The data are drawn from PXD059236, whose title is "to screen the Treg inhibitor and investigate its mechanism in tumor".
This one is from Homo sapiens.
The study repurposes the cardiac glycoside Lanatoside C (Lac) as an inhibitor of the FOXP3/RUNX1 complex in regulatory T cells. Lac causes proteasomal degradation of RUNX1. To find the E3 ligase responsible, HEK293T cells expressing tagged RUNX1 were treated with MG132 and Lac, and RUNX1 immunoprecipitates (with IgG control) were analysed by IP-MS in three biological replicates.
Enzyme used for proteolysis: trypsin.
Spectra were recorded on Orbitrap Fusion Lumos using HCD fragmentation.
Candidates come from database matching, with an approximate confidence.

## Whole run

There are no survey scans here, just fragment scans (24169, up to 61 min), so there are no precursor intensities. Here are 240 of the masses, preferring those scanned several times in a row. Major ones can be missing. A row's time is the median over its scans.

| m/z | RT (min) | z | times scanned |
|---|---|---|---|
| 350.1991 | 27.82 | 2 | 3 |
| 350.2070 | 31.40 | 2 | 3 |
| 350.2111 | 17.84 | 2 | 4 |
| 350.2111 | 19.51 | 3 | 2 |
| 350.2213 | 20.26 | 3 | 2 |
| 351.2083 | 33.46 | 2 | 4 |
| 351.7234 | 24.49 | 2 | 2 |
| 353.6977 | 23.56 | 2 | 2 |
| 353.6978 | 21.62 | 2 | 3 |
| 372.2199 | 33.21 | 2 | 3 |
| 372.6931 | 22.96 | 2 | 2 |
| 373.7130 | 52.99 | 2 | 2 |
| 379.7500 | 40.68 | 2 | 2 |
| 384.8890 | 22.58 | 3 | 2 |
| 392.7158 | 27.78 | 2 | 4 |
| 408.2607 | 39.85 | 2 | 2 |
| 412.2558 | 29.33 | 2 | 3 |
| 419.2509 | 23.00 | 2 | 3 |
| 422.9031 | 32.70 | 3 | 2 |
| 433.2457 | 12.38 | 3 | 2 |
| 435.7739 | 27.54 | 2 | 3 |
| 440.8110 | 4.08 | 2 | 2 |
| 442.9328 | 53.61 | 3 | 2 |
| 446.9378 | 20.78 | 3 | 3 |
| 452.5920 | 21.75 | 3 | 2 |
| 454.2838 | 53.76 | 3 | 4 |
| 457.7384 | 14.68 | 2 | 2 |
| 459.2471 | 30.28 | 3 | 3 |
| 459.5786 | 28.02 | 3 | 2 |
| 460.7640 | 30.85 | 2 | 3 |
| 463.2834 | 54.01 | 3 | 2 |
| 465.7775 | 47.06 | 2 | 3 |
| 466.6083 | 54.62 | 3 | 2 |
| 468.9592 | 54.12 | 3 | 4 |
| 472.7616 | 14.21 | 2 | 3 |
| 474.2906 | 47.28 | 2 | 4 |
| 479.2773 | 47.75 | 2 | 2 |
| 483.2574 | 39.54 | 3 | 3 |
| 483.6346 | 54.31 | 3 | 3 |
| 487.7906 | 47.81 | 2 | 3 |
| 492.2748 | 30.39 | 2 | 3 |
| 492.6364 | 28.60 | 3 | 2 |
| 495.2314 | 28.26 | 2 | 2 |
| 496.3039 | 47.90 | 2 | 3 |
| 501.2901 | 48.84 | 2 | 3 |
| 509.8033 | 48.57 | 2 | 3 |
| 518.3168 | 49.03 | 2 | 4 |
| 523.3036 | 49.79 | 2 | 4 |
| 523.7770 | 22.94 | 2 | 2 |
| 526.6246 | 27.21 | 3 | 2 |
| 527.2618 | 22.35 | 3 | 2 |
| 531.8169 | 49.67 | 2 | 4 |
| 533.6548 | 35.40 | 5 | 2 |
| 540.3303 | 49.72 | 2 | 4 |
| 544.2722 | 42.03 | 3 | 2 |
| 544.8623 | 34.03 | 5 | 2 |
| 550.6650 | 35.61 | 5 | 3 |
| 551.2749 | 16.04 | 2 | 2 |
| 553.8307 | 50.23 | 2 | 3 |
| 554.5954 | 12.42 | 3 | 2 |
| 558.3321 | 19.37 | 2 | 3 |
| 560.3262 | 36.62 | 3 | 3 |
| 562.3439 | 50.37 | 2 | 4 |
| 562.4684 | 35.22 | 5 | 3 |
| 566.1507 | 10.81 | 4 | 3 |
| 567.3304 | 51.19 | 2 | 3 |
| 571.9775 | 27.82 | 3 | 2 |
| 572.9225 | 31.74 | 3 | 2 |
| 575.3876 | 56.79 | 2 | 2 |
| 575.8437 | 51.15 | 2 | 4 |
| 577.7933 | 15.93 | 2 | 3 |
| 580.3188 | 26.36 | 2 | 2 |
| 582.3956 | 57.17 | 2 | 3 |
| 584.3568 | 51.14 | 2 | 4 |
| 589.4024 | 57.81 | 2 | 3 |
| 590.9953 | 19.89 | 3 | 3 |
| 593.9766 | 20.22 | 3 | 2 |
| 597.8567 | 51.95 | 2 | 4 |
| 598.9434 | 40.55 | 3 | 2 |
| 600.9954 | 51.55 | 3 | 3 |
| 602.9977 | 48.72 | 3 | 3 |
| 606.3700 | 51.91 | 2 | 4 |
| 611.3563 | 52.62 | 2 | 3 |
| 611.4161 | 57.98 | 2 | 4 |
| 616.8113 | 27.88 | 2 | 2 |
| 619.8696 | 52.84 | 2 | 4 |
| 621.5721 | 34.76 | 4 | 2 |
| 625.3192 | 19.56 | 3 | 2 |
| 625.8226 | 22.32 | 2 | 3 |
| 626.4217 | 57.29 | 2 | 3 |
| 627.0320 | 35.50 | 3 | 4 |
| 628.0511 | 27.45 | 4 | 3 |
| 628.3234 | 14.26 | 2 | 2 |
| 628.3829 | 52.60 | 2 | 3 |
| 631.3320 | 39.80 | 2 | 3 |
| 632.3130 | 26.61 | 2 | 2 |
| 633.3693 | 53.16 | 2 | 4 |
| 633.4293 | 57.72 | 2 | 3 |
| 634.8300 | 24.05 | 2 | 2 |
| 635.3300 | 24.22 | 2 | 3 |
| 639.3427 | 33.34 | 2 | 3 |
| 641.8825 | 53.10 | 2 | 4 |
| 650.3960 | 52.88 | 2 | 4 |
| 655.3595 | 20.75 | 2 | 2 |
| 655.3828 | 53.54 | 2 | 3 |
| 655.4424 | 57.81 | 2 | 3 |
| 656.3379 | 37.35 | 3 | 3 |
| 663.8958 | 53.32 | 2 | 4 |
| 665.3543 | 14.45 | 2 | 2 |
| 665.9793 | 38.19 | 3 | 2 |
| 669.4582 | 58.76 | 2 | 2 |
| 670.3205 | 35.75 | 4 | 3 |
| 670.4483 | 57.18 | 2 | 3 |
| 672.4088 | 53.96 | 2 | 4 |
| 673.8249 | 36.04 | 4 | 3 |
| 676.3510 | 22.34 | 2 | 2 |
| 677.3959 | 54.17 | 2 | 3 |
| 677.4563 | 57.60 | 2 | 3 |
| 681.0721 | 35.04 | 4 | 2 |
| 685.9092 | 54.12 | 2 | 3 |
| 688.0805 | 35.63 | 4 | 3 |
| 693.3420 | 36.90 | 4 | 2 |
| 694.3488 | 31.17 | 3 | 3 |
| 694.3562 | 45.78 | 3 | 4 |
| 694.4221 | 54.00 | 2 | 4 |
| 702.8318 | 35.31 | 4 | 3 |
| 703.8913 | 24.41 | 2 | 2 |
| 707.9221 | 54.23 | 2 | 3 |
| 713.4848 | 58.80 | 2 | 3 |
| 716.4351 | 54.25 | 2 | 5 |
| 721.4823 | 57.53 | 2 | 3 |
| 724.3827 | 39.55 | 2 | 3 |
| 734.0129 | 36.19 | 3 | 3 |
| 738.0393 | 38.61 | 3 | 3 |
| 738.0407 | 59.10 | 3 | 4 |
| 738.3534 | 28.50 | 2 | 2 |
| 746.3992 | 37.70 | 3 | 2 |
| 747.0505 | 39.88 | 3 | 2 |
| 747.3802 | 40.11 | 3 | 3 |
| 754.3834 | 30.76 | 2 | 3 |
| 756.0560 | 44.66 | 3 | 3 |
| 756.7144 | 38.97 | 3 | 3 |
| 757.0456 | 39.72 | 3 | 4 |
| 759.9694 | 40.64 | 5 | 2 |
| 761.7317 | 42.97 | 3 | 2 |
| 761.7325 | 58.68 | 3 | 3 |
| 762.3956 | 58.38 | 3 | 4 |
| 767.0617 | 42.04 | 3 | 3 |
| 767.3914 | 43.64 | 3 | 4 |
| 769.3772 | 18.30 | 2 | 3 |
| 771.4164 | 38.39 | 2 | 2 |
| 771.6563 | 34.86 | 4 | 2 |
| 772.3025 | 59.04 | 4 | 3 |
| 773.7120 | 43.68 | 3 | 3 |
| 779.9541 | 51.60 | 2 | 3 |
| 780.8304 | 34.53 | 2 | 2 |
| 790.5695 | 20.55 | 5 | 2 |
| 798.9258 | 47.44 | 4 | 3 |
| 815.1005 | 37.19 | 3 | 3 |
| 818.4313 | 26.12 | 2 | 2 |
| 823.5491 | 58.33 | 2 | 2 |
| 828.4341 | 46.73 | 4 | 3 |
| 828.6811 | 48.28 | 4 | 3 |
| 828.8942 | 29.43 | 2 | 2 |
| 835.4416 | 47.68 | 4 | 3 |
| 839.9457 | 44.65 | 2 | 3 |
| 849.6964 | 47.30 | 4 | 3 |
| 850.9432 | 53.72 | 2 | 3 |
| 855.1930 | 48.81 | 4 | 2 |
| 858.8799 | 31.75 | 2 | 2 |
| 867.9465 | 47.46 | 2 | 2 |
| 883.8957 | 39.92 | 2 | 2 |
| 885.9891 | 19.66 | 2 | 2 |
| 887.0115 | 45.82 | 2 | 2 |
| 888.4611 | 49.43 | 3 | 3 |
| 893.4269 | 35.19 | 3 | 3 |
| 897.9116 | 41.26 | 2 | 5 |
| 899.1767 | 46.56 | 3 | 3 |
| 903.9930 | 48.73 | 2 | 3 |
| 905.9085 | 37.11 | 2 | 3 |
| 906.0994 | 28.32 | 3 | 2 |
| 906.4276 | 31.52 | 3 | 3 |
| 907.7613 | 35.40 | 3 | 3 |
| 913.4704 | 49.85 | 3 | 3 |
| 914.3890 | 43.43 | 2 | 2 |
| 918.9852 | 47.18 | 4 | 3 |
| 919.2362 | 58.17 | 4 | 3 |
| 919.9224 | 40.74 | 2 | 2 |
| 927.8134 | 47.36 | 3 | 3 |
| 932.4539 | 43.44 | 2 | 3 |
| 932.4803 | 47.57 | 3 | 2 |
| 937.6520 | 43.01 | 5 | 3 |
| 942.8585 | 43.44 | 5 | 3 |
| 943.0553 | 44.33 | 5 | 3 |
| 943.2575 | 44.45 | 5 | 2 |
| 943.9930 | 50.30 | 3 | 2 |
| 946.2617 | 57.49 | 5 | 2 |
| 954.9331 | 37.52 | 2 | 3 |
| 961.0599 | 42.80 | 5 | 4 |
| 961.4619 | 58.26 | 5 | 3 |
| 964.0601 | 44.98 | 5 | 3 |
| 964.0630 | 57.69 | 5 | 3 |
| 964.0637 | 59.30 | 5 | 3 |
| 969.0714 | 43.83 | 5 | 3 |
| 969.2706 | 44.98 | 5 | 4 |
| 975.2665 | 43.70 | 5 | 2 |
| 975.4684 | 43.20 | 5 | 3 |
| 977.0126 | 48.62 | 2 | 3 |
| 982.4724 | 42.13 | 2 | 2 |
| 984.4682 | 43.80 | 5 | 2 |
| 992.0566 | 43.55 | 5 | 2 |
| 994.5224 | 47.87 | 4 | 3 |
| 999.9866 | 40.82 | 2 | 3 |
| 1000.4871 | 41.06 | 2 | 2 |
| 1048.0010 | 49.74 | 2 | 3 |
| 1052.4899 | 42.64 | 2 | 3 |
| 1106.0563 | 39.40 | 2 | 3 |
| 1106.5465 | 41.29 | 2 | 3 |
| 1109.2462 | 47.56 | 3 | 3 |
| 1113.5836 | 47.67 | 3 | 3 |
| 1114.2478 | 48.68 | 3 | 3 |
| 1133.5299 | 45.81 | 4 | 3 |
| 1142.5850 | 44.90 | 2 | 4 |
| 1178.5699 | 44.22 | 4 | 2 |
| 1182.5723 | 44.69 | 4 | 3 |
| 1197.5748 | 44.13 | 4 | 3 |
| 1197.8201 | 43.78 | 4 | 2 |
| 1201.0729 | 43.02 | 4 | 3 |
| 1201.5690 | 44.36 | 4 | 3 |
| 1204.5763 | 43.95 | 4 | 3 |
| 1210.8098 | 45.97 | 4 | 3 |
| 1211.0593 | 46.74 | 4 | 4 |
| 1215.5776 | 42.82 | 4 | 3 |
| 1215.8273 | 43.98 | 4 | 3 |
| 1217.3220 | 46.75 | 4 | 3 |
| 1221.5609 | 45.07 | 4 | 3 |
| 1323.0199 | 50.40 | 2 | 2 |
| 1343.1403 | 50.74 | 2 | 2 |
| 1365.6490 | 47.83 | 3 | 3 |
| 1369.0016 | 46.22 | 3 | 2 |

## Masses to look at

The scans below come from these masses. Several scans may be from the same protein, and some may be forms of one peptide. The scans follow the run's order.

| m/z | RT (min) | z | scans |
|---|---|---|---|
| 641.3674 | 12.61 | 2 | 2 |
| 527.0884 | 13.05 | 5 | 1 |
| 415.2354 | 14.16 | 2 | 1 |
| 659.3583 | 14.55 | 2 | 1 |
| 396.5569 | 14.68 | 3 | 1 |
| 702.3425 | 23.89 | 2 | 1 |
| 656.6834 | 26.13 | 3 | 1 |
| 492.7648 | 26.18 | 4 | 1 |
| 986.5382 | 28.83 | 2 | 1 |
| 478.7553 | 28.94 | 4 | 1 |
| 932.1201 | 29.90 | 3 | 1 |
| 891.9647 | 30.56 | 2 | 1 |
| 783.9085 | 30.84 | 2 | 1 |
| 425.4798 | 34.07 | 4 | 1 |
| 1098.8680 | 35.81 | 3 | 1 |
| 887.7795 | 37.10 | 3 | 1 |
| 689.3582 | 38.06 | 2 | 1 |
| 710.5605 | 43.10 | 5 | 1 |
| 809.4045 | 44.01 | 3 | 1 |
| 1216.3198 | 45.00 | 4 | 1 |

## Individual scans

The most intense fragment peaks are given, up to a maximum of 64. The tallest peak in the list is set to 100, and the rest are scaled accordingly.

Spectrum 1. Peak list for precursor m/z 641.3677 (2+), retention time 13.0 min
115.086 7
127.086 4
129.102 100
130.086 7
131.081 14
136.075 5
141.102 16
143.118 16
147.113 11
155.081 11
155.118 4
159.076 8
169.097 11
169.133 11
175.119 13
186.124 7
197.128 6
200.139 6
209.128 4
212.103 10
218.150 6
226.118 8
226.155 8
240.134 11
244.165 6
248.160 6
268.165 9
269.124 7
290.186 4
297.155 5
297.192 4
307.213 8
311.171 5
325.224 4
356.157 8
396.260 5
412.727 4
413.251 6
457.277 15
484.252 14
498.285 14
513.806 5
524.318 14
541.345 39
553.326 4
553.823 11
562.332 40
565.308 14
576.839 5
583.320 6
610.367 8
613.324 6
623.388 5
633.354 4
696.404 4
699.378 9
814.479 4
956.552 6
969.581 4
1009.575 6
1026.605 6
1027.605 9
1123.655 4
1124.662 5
Top hit: KAEHVTDVVKR
Certainty: highly likely
Protein: Tumor protein p73 (TP73, O15350)
Explained peaks:
ion	m/z
y1	175.12
b2	200.14
b3-H2O	311.17
b5	565.31

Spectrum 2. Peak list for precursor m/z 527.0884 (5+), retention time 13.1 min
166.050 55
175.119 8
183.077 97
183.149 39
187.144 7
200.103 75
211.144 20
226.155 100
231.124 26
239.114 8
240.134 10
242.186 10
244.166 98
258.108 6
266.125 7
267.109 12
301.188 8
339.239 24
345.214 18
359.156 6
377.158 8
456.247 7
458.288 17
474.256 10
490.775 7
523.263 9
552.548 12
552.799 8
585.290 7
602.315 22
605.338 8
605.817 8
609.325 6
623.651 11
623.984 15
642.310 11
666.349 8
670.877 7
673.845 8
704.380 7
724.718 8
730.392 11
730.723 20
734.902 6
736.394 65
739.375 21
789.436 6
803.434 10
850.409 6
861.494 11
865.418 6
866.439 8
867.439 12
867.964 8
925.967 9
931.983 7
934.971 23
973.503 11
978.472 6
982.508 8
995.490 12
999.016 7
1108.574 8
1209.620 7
Top hit: AQPKPLKHEQKHTLQQHQETPK
Certainty: almost certain
Protein: FMR1-interacting protein NUFIP2 (NUFIP2, Q7Z417)
Explained peaks:
ion	m/z
b2-NH3	183.08
int. PL-CO	183.15
b2	200.10
int. PL	211.14
y2-H2O	226.16
int. HT	239.11
int. LK	242.19
y2	244.17
int. EQ	258.11
int. QH	266.13
int. HE	267.11
int. KPL	339.24
y3	345.21
int. QET	359.16
y4-H2O	456.25
y4	474.26
int. KHEQ	523.26
y5-NH3	585.29
y5	602.32
int. PLKHE	605.34
y15+++	623.65
y15+++ isotope	623.98
y16+++	666.35
y11++	673.85
y18+++	736.39
y6	739.38
y7-NH3	850.41
y14++	866.44
y7	867.44
y15-H2O++	925.97
y15++	934.97
y8-NH3	978.47
y8	995.49
y16++	999.02
y9	1108.57
y10	1209.62

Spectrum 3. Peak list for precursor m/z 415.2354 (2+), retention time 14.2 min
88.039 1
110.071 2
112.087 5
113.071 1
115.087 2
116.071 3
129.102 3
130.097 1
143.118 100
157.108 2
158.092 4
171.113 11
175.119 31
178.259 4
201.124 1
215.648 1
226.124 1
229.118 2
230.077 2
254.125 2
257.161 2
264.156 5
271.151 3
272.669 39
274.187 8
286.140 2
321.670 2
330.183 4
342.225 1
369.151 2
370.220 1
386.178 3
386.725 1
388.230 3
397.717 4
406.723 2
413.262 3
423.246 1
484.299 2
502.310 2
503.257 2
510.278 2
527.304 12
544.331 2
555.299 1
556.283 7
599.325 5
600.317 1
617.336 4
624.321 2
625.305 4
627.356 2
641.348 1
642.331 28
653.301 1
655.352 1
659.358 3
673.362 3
Top hit: GIDNRVR
Certainty: highly likely
Protein: Large ribosomal subunit protein eL32 (RPL32, P62910)
Explained peaks:
ion	m/z
imm(D)	88.04
imm(R-NH3)	112.09
a2	143.12
y1-H2O	157.11
y1-NH3	158.09
b2	171.11
y1	175.12
int. ID-CO	201.12
int. ID	229.12
int. DN	230.08
y2-NH3	257.16
y4-NH3++	264.16
int. NR	271.15
y4++	272.67
y2	274.19
b3	286.14
y5-NH3++	321.67
y5++	330.18
int. NRV	370.22
int. DNR	386.18
y6++	386.73
precursor-NH3++	406.72
y3-NH3	413.26
y4-NH3	527.30
y4	544.33
b5	556.28
a6	627.36
y5-H2O	641.35
y5-NH3	642.33
b6	655.35
y5	659.36

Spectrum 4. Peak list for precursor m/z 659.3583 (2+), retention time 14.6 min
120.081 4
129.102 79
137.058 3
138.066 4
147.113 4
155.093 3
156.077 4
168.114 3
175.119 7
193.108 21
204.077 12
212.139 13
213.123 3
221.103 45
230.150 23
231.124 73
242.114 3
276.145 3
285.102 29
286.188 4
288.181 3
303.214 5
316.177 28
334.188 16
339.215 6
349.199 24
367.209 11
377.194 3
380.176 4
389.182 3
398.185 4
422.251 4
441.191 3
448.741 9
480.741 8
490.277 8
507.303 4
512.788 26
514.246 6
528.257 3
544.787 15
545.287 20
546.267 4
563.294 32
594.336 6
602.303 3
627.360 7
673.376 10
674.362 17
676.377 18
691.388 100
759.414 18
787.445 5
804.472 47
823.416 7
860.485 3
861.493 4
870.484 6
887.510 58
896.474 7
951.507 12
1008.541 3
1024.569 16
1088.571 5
Top hit: TKHM(+15.99)LPSGFRK
Certainty: almost certain
Protein: Large ribosomal subunit protein eL32 (RPL32, P62910)
Explained peaks:
ion	m/z
imm(F)	120.08
y1-H2O	129.10
y1	147.11
b2-H2O	212.14
b2-NH3	213.12
b2	230.15
int. PSG	242.11
y2-NH3	286.19
y2	303.21
a3	339.22
b3-H2O	349.20
b3	367.21
int. PSGF	389.18
int. HM(+15.99)L	398.19
y4-NH3	490.28
y4	507.30
y9-CH4SO++	512.79
b4	514.25
y9++	544.79
int. PSGFR	545.29
y5	594.34
precursor-CH4SO++	627.36
y6-H2O	673.38
y6-NH3	674.36
y6	691.39
y7-NH3	787.45
y7	804.47
y8-CH4SO	887.51
y8	951.51
y9-CH4SO	1024.57
y9	1088.57

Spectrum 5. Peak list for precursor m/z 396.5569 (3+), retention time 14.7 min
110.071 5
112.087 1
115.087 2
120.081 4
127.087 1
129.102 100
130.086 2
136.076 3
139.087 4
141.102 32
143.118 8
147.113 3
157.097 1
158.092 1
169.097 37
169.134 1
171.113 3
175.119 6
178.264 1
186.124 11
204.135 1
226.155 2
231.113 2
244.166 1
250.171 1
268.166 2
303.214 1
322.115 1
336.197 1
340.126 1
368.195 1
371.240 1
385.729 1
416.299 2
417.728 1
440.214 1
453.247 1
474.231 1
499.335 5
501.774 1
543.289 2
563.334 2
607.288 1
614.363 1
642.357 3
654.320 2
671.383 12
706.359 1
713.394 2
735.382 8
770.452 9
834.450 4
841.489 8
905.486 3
Top hit: GKPAVGDM(+15.99)LRK
Certainty: almost certain
Protein: FMR1-interacting protein NUFIP2 (NUFIP2, Q7Z417)
Explained peaks:
ion	m/z
imm(R-NH3)	112.09
y1-H2O	129.10
y1-NH3	130.09
y1	147.11
b2-NH3	169.10
b2	186.12
int. PAV	268.17
y2	303.21
y6-CH4SO++	336.20
y6++	368.20
y7-CH4SO++	385.73
y3	416.30
y7++	417.73
int. PAVGD	440.21
y8++	453.25
y4-CH4SO	499.34
y9++	501.77
y4	563.33
y5-CH4SO	614.36
y6-CH4SO	671.38
y6	735.38
y7-CH4SO	770.45
y7	834.45
y8-CH4SO	841.49
y8	905.49

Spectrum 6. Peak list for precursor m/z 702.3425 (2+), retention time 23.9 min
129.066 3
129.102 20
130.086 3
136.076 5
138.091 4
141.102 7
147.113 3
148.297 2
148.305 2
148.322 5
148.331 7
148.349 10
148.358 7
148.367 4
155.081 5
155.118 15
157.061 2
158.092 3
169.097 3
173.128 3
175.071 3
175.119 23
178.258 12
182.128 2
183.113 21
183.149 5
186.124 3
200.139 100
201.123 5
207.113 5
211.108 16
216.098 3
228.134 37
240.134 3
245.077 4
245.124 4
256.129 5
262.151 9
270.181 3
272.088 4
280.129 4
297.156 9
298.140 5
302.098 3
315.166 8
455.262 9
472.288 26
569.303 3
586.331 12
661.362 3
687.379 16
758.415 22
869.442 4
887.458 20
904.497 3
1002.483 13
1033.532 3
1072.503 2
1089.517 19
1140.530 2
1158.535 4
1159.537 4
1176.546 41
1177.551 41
Top hit: NLSSDEATNPISR
Certainty: almost certain
Protein: FMR1-interacting protein NUFIP2 (NUFIP2, Q7Z417)
Explained peaks:
ion	m/z
int. SS-H2O	157.06
y1-NH3	158.09
int. LS-CO	173.13
int. SS	175.07
y1	175.12
int. LS-H2O	183.11
a2	200.14
int. LS	201.12
b2-NH3	211.11
int. TN	216.10
b2	228.13
int. DE	245.08
y2-NH3	245.12
y2	262.15
b3-H2O	297.16
b3-NH3	298.14
b3	315.17
y4-NH3	455.26
y4	472.29
y5-NH3	569.30
y5	586.33
y6	687.38
y7	758.42
y8-H2O	869.44
y8	887.46
y9	1002.48
y10	1089.52
y11-H2O	1158.54
y11-H2O isotope	1159.54
y11	1176.55
y11 isotope	1177.55

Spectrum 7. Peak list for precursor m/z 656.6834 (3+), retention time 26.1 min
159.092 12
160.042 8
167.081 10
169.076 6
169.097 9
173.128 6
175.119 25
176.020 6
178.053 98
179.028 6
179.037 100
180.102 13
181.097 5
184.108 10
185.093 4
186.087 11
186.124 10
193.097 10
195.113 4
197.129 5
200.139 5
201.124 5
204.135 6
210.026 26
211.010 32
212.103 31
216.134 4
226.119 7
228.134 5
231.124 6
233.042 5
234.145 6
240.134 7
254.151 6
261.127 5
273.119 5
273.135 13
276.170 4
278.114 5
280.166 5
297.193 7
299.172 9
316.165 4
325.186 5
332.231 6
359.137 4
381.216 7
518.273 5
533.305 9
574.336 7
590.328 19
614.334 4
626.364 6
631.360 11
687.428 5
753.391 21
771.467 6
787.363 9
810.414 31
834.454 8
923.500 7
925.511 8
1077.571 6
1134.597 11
Top hit: FKGQILM(+15.99)PNIGYGSNKK(+57.02)
Certainty: more likely than not
Could also be: FKGQILM(+15.99)PNIGYGSNK(+57.02)K - less likely
Protein: Large ribosomal subunit protein eL32 (RPL32, P62910), if the peptide is right
Explained peaks under the best match:
ion	m/z
y1-H2O	186.12
y1	204.14
b2	276.17
b3-NH3	316.17
y2	332.23
y4	533.31
b5	574.34
y5	590.33
b6	687.43
y6	753.39
y7	810.41
b7	834.45
y8	923.50
y10	1134.60

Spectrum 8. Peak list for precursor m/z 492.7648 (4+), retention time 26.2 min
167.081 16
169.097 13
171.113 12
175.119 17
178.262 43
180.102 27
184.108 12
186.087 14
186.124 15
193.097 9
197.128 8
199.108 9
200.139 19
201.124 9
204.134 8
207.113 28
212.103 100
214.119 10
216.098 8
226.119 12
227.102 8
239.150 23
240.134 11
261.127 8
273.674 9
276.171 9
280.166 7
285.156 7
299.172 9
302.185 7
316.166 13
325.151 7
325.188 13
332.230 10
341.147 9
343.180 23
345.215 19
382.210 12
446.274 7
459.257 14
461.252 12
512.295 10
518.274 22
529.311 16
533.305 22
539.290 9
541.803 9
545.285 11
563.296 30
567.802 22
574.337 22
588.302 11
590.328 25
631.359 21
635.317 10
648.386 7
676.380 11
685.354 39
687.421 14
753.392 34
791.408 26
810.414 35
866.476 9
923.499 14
Top hit: FKGQILM(+15.99)PNIGYGSNK(+57.02)K
Certainty: about even
Could also be: FKGQILM(+15.99)PNIGYGSNKK(+57.02) - less likely
Protein: Large ribosomal subunit protein eL32 (RPL32, P62910), if the peptide is right
Explained peaks under the best match:
ion	m/z
b2	276.17
int. NIG	285.16
int. GQI	299.17
b3-NH3	316.17
int. PNI	325.19
y2	332.23
int. PNIG	382.21
y3	446.27
b4	461.25
y4	533.31
y10++	567.80
b5	574.34
y5	590.33
b6	687.42
y6	753.39
y7	810.41
y8	923.50

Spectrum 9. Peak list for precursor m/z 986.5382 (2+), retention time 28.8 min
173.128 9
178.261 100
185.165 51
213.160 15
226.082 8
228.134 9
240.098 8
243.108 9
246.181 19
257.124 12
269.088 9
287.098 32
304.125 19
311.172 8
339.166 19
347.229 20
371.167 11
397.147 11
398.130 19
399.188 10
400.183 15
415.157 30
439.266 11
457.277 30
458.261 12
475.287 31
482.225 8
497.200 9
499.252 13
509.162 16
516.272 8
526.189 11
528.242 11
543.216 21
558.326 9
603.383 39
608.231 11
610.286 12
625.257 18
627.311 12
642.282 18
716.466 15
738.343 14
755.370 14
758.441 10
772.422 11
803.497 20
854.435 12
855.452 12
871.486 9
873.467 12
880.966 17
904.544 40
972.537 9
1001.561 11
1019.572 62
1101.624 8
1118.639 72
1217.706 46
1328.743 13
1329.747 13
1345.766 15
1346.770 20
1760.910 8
Top hit: VLN(+0.98)GNQQVVDTSLKQTVK
Certainty: highly likely
Protein: FMR1-interacting protein NUFIP2 (NUFIP2, Q7Z417)
Explained peaks:
ion	m/z
a2	185.17
b2	213.16
int. QV	228.13
int. NQ	243.11
y2	246.18
int. QQ	257.12
int. N(+0.98)GN	287.10
y3	347.23
int. NQQ	371.17
int. LN(+0.98)GN	400.18
int. N(+0.98)GNQ	415.16
y4-H2O	457.28
y4-NH3	458.26
y4	475.29
b5-NH3	482.23
b5	499.25
y5	603.38
b6-NH3	610.29
b6	627.31
y6	716.47
b7-NH3	738.34
b7	755.37
y7	803.50
b8	854.44
y8	904.54
y9-H2O	1001.56
y9	1019.57
y10-NH3	1101.62
y10	1118.64
y11	1217.71
y12-NH3	1328.74
y12-NH3 isotope	1329.75
y12	1345.77
y12 isotope	1346.77

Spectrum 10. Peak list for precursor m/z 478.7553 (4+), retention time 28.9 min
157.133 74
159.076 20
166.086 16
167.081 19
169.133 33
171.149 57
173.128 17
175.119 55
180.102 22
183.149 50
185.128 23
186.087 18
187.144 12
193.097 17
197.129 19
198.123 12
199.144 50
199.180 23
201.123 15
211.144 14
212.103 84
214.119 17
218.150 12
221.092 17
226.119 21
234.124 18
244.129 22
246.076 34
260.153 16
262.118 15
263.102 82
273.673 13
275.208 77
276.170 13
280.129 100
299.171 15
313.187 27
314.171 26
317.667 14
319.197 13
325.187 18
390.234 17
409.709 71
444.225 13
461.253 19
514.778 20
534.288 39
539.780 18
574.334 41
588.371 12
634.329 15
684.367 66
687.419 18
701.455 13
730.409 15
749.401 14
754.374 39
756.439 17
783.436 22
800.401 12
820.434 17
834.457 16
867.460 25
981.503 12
Top hit: FKGQILM(+15.99)PNIGYGSN(+0.98)KK
Certainty: almost certain
Protein: Large ribosomal subunit protein eL32 (RPL32, P62910)
Explained peaks:
ion	m/z
y2	275.21
b2	276.17
y3	390.23
b4-NH3	444.23
b4	461.25
y5	534.29
y10++	539.78
b5	574.33
b6	687.42
y7	754.37
b7	834.46
y8	867.46
y9	981.50

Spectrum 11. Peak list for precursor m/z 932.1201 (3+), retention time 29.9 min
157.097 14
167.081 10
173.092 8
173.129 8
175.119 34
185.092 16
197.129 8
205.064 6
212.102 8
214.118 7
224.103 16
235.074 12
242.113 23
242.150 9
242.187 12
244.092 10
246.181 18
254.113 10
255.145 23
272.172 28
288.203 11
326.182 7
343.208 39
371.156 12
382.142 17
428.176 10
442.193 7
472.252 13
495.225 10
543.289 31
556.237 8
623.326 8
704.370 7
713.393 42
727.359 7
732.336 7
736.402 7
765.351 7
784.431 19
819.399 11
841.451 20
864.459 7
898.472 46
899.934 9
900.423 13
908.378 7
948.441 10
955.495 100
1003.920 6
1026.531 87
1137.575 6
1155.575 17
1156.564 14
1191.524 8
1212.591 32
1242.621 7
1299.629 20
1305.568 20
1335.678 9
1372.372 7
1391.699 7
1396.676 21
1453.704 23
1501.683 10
Top hit: IKSM(+15.99)FLQM(+15.99)GTTAGPSGEAGGGAGLAEAPR
Certainty: almost certain
Protein: Neurabin-2 (PPP1R9B, Q96SB3)
Explained peaks:
ion	m/z
int. PS-CO	157.10
int. PS-H2O	167.08
int. TA	173.09
y1	175.12
int. PS	185.09
int. M(+15.99)G	205.06
int. GPS-H2O	224.10
int. SM(+15.99)	235.07
int. GPS	242.11
int. LQ	242.15
b2	242.19
y2-NH3	255.15
y2	272.17
y3-NH3	326.18
y3	343.21
int. PSGE	371.16
int. SM(+15.99)F	382.14
int. PSGEA	442.19
y4	472.25
int. SM(+15.99)FL	495.23
y5	543.29
b5	623.33
y7	713.39
y17++	727.36
b6	736.40
y8	784.43
y9	841.45
b7	864.46
y10	898.47
y11	955.50
y12	1026.53
y13	1155.58
y14	1212.59
y15	1299.63
y16	1396.68
y17	1453.70

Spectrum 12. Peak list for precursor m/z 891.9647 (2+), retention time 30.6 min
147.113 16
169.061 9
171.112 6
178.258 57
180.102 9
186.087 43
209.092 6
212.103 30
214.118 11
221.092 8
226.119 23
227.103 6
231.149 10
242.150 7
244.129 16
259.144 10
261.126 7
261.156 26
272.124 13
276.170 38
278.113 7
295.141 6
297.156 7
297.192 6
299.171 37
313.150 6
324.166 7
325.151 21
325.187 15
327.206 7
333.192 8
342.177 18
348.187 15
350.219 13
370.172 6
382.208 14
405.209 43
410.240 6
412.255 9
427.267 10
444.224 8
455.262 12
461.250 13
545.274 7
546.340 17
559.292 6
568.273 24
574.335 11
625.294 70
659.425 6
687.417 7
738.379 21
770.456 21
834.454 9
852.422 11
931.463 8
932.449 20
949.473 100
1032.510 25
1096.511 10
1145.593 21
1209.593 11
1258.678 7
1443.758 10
Compared with scan 10, the neutral mass is about 129.08 Da lighter. Shared peaks include that scan's b2, b4, b5, b6 and b7. Moved by the same mass: scan 10's y3 to 261.16 (y2 here), y5 to 405.21 (y4 here), y7 to 625.29 (y6 here), y8 to 738.38 (y7 here), y9 to 852.42 (y8 here).
Top hit: FKGQILM(+15.99)PNIGYGSNK
Certainty: almost certain
Protein: Large ribosomal subunit protein eL32 (RPL32, P62910)
Explained peaks:
ion	m/z
y1	147.11
int. IG	171.11
int. GQ	186.09
int. PN	212.10
int. GY	221.09
int. QI	242.15
y2-NH3	244.13
b2-NH3	259.14
int. LM(+15.99)	261.13
y2	261.16
b2	276.17
int. GYG	278.11
int. GQI	299.17
int. PNI	325.19
b3	333.19
y3	348.19
int. PNIG	382.21
y4	405.21
int. GQIL	412.26
int. KGQI	427.27
b4-NH3	444.22
b4	461.25
int. PNIGY	545.27
a5	546.34
y5	568.27
b5	574.34
y6	625.29
a6	659.43
b6	687.42
y7	738.38
b7-CH4SO	770.46
b7	834.45
y8	852.42
y9-H2O	931.46
y9-NH3	932.45
y9	949.47
y10-CH4SO	1032.51
y10	1096.51
y11-CH4SO	1145.59
y11	1209.59
y12-CH4SO	1258.68
y14-CH4SO	1443.76

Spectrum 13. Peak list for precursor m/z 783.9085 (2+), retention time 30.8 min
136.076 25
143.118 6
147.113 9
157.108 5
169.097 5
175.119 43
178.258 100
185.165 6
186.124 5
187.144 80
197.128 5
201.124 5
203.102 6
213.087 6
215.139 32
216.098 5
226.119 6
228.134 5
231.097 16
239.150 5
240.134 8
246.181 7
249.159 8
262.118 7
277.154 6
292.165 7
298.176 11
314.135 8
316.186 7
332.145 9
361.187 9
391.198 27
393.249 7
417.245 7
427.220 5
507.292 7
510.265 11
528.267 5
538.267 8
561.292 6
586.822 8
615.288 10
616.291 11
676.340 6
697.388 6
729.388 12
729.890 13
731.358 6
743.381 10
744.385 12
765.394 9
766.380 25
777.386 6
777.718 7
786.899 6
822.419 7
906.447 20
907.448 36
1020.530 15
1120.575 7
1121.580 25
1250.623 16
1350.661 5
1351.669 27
Top hit: TLTETIYKNYYR picked at isotope +2
Certainty: almost certain
Protein: 7SK snRNA methylphosphate capping enzyme (MEPCE, Q7L2J0)
Explained peaks:
ion	m/z
imm(Y)	136.08
y1-H2O	157.11
y1	175.12
a2	187.14
b2-H2O	197.13
b2	215.14
b3-H2O	298.18
int. TET-H2O	314.14
b3	316.19
int. TET	332.15
b4-H2O	427.22
y7++	510.27
b5-H2O	528.27
y4	615.29
y4 isotope	616.29
y5	743.38
y5 isotope	744.39
b7	822.42
y6	906.45
y6 isotope	907.45
y8	1120.58
y8 isotope	1121.58
y10	1350.66
y10 isotope	1351.67

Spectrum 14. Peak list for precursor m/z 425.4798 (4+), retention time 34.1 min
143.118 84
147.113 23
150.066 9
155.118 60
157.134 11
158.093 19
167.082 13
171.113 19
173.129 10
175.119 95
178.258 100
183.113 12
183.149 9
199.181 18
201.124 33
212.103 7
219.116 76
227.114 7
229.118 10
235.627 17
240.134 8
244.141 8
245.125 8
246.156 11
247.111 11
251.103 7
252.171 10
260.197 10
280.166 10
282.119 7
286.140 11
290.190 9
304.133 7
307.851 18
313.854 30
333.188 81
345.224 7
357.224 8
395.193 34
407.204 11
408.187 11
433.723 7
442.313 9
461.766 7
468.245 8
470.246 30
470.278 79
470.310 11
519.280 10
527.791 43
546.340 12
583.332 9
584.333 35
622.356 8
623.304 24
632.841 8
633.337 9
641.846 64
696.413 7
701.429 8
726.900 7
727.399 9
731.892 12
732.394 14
Top hit: M(+15.99)VGLDIDSRLIHSAR
Certainty: almost certain
Protein: 7SK snRNA methylphosphate capping enzyme (MEPCE, Q7L2J0)
Explained peaks:
ion	m/z
int. GL-CO	143.12
y1-NH3	158.09
int. GL	171.11
y1	175.12
b2-CH4SO	183.11
int. LD-CO	201.12
a2	219.12
y4-NH3++	227.11
int. LD	229.12
y4++	235.63
b3-CH4SO	240.13
int. SR	244.14
y2	246.16
b2	247.11
int. GLD	286.14
b3	304.13
y8+++	313.85
y3	333.19
int. SRL	357.22
y8-NH3++	461.77
b5-CH4SO	468.25
y4	470.25
y8++	470.28
int. SRLI	470.31
y9-NH3++	519.28
y9++	527.79
y5	583.33
y10++	584.33
y11-H2O++	632.84
y11-NH3++	633.34
y11++	641.85
y6	696.41
y13++	726.90
y13++ isotope	727.40

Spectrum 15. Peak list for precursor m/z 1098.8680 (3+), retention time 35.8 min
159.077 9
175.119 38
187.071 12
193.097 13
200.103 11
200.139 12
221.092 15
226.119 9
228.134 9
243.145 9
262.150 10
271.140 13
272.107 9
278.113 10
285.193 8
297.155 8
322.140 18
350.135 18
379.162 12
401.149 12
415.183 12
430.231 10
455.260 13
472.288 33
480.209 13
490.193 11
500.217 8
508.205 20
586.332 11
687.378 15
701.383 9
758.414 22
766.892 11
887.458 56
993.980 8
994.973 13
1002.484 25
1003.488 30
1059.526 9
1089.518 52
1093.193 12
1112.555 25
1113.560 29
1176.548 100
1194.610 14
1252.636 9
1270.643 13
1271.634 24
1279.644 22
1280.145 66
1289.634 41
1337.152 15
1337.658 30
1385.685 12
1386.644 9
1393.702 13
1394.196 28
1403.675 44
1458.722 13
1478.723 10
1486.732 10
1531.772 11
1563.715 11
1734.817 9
Top hit: TGYGELN(+0.98)GNAGEREISLKNLSSDEATNPISR picked at isotope +1
Certainty: highly likely
Could also be: TGYGELNGN(+0.98)AGEREISLKNLSSDEATNPISR picked at isotope +1 - less likely
Protein: FMR1-interacting protein NUFIP2 (NUFIP2, Q7Z417)
Explained peaks under the best match:
ion	m/z
b2	159.08
y1	175.12
int. GE	187.07
int. GY-CO	193.10
int. GY	221.09
y4-NH3++	228.13
int. KN	243.15
y2	262.15
int. GYG	278.11
b3	322.14
int. YGE	350.14
b4	379.16
int. GELN(+0.98)	415.18
y4-NH3	455.26
y4	472.29
a5	480.21
b5-H2O	490.19
b5	508.21
y5	586.33
y6	687.38
y7	758.41
y8	887.46
b19-H2O++	993.98
y9	1002.48
y9 isotope	1003.49
b20++	1059.53
y10	1089.52
y11	1176.55
y24-H2O++	1270.64
y12-H2O	1271.63
y24++	1279.64
y24++ isotope	1280.15
y12	1289.63
y25++	1337.15
y25++ isotope	1337.66
y13-NH3	1386.64
y26++	1393.70
y26++ isotope	1394.20
y13	1403.68
y28++	1486.73
y14	1531.77

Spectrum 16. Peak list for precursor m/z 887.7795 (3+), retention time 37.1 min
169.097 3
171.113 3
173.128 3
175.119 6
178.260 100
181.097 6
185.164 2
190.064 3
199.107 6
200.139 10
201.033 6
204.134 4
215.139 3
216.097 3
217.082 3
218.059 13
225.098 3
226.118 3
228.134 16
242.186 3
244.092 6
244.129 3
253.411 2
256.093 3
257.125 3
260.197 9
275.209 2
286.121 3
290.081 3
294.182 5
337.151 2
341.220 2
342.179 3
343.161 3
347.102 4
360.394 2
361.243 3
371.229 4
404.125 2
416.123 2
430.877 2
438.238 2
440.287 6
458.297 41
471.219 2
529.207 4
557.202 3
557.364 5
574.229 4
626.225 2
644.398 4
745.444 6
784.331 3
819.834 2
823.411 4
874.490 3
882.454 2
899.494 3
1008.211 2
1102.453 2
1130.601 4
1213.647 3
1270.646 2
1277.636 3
Top hit: GC(+57.02)ENLNIVQDKIM(+15.99)QQETSVPTLK
Certainty: almost certain
Protein: FMR1-interacting protein NUFIP2 (NUFIP2, Q7Z417)
Explained peaks:
ion	m/z
a2	190.06
b2	218.06
y2-H2O	242.19
y2	260.20
int. LNI	341.22
int. NLN	342.18
int. VQD	343.16
b3	347.10
y3	361.24
int. C(+57.02)EN	404.13
y4-H2O	440.29
y4	458.30
int. ENLN	471.22
b5-NH3	557.20
y5	557.36
b5	574.23
y6	644.40
y7	745.44
b7-NH3	784.33
y8	874.49
y10	1130.60
y11-CH4SO	1213.65
y11	1277.64

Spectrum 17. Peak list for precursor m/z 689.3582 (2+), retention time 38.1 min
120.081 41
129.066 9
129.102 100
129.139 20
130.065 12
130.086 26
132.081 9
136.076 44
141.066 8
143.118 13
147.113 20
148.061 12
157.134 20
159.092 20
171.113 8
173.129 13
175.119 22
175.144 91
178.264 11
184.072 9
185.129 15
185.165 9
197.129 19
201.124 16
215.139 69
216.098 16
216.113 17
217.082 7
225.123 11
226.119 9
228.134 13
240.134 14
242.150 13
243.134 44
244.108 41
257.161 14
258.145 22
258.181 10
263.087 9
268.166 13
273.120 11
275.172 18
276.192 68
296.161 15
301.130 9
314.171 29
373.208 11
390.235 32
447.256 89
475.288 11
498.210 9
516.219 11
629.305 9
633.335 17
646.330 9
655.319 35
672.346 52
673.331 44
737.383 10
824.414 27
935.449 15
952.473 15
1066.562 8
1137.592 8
Top hit: unassigned

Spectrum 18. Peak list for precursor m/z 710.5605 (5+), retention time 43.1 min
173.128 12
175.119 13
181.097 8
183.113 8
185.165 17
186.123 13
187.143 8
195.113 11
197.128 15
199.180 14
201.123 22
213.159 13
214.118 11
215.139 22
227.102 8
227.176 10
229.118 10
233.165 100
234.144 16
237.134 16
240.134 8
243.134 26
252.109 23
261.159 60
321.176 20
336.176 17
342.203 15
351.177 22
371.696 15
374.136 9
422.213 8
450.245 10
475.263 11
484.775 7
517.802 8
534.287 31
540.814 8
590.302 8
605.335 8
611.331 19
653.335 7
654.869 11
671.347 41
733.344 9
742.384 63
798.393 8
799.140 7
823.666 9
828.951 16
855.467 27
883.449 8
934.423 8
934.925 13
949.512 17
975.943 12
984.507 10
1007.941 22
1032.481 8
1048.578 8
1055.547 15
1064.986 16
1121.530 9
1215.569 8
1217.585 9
Top hit: FLVHNVKELEVLLM(+15.99)C(+57.02)NKSYC(+57.02)AEIAHNVSSK
Certainty: almost certain
Protein: Large ribosomal subunit protein eL32 (RPL32, P62910)
Explained peaks:
ion	m/z
int. LV-CO	185.17
int. NV-CO	186.12
int. LL-CO	199.18
int. EV-CO	201.12
int. LV	213.16
int. NV	214.12
int. EL-CO	215.14
int. LL	227.18
int. EV	229.12
a2	233.17
y2	234.14
int. VH	237.13
int. EL	243.13
int. HN	252.11
b2	261.16
y3	321.18
y6++	336.18
int. LEV	342.20
int. VHN	351.18
y7++	371.70
int. AHNV	422.21
int. VHNV	450.25
b8-H2O++	475.26
y5	534.29
b9++	540.81
b10++	605.34
b5	611.33
y6-H2O	653.34
b11++	654.87
y6	671.35
y13++	733.34
y7	742.38
y8	855.47
y16++	934.42
y16++ isotope	934.93
y17-CH4SO++	975.94
y9	984.51
y17++	1007.94
y10	1055.55
y11	1215.57

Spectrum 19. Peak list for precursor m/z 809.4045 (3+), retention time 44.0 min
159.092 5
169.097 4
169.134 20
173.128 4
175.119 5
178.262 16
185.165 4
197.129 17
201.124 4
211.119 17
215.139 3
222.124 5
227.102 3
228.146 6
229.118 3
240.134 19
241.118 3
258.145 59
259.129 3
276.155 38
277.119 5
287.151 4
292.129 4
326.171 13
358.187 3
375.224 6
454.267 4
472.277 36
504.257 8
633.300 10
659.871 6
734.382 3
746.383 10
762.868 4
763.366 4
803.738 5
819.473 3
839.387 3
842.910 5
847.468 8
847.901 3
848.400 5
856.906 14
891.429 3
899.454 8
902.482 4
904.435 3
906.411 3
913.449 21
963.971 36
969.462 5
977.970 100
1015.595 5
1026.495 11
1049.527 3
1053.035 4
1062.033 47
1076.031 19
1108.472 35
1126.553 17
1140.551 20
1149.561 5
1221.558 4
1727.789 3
Top hit: ARFEELC(+57.02)SDLFRSTLEPVEK
Certainty: almost certain
Protein: Heat shock 70 kDa protein 1A (HSPA1A, P0DMV8) (or a close relative)
Explained peaks:
ion	m/z
int. PV-CO	169.13
int. PV	197.13
int. DL-CO	201.12
b2-NH3	211.12
int. TL	215.14
int. EP	227.10
b2	228.15
int. DL	229.12
y2-H2O	258.15
y2-NH3	259.13
y2	276.16
int. FE	277.12
int. EPV	326.17
b3-NH3	358.19
y3	375.22
y4-H2O	454.27
y4	472.28
b4	504.26
b5	633.30
y11++	659.87
b6	746.38
b12++	762.87
b12++ isotope	763.37
precursor-NH3+++	803.74
b14-H2O++	847.90
b14-NH3++	848.40
b14++	856.91
y8	902.48
b15-H2O++	904.44
b7	906.41
b15++	913.45
b16-NH3++	969.46
b16++	977.97
b17++	1026.50
b18++	1076.03
b9	1108.47
b19++	1140.55
b10	1221.56

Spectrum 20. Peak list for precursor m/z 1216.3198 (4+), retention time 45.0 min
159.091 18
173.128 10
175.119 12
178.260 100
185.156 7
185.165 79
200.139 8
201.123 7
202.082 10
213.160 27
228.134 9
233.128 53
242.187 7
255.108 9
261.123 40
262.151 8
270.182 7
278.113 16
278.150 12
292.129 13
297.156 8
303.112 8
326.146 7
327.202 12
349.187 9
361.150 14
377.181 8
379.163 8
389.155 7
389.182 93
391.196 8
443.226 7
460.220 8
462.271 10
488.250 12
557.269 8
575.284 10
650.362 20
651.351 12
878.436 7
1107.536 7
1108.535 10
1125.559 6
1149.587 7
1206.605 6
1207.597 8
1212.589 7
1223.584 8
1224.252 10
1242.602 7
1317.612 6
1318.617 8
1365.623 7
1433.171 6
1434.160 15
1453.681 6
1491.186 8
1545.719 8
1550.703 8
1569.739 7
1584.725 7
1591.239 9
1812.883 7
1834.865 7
Top hit: no confident match

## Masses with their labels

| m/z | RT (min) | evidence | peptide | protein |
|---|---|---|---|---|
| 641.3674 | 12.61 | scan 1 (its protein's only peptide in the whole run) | KAEHVTDVVKR | TP73 (rests on one peptide) |
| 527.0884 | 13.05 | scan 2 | AQPKPLKHEQKHTLQQHQETPK | NUFIP2 |
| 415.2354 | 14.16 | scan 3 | GIDNRVR | RPL32 |
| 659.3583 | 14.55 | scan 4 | TKHM(+15.99)LPSGFRK | RPL32 |
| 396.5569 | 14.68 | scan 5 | GKPAVGDM(+15.99)LRK | NUFIP2 |
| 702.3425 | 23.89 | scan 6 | NLSSDEATNPISR | NUFIP2 |
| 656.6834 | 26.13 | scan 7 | FKGQILM(+15.99)PNIGYGSNKK(+57.02) (uncertain) | RPL32, if the peptide is right |
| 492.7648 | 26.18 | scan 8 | FKGQILM(+15.99)PNIGYGSNK(+57.02)K (only a guess) | RPL32, if the peptide is right |
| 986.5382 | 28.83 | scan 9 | VLN(+0.98)GNQQVVDTSLKQTVK | NUFIP2 |
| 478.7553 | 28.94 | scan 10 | FKGQILM(+15.99)PNIGYGSN(+0.98)KK | RPL32 |
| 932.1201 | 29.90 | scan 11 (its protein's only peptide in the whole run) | IKSM(+15.99)FLQM(+15.99)GTTAGPSGEAGGGAGLAEAPR | PPP1R9B (rests on one peptide) |
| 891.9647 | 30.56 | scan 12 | FKGQILM(+15.99)PNIGYGSNK | RPL32 |
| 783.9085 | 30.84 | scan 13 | TLTETIYKNYYR picked at isotope +2 | MEPCE |
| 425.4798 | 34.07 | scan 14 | M(+15.99)VGLDIDSRLIHSAR | MEPCE |
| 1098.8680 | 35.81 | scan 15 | TGYGELN(+0.98)GNAGEREISLKNLSSDEATNPISR picked at isotope +1 | NUFIP2 |
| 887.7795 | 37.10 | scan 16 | GC(+57.02)ENLNIVQDKIM(+15.99)QQETSVPTLK | NUFIP2 |
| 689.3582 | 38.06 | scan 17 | unassigned | - |
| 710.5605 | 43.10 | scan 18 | FLVHNVKELEVLLM(+15.99)C(+57.02)NKSYC(+57.02)AEIAHNVSSK | RPL32 |
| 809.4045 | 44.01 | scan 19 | ARFEELC(+57.02)SDLFRSTLEPVEK | HSPA1A (or a close relative) |
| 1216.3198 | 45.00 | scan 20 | unassigned | - |

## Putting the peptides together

- Scans 2, 5, 6, 9, 15 and 16: 6 peptides of FMR1-interacting protein NUFIP2 (NUFIP2, Q7Z417). These scans cover residues 68-89, 92-140, 233-255 and 292-302 of its 695 residues.
- Scans 3, 4, 10, 12 and 18: 5 peptides of Large ribosomal subunit protein eL32 (RPL32, P62910). These scans cover residues 40-46 and 49-106 of its 135 residues. Scans 7 and 8 may belong here too.
- Scans 13 and 14: 2 peptides of 7SK snRNA methylphosphate capping enzyme (MEPCE, Q7L2J0). These scans cover residues 470-484 and 628-639 of its 689 residues.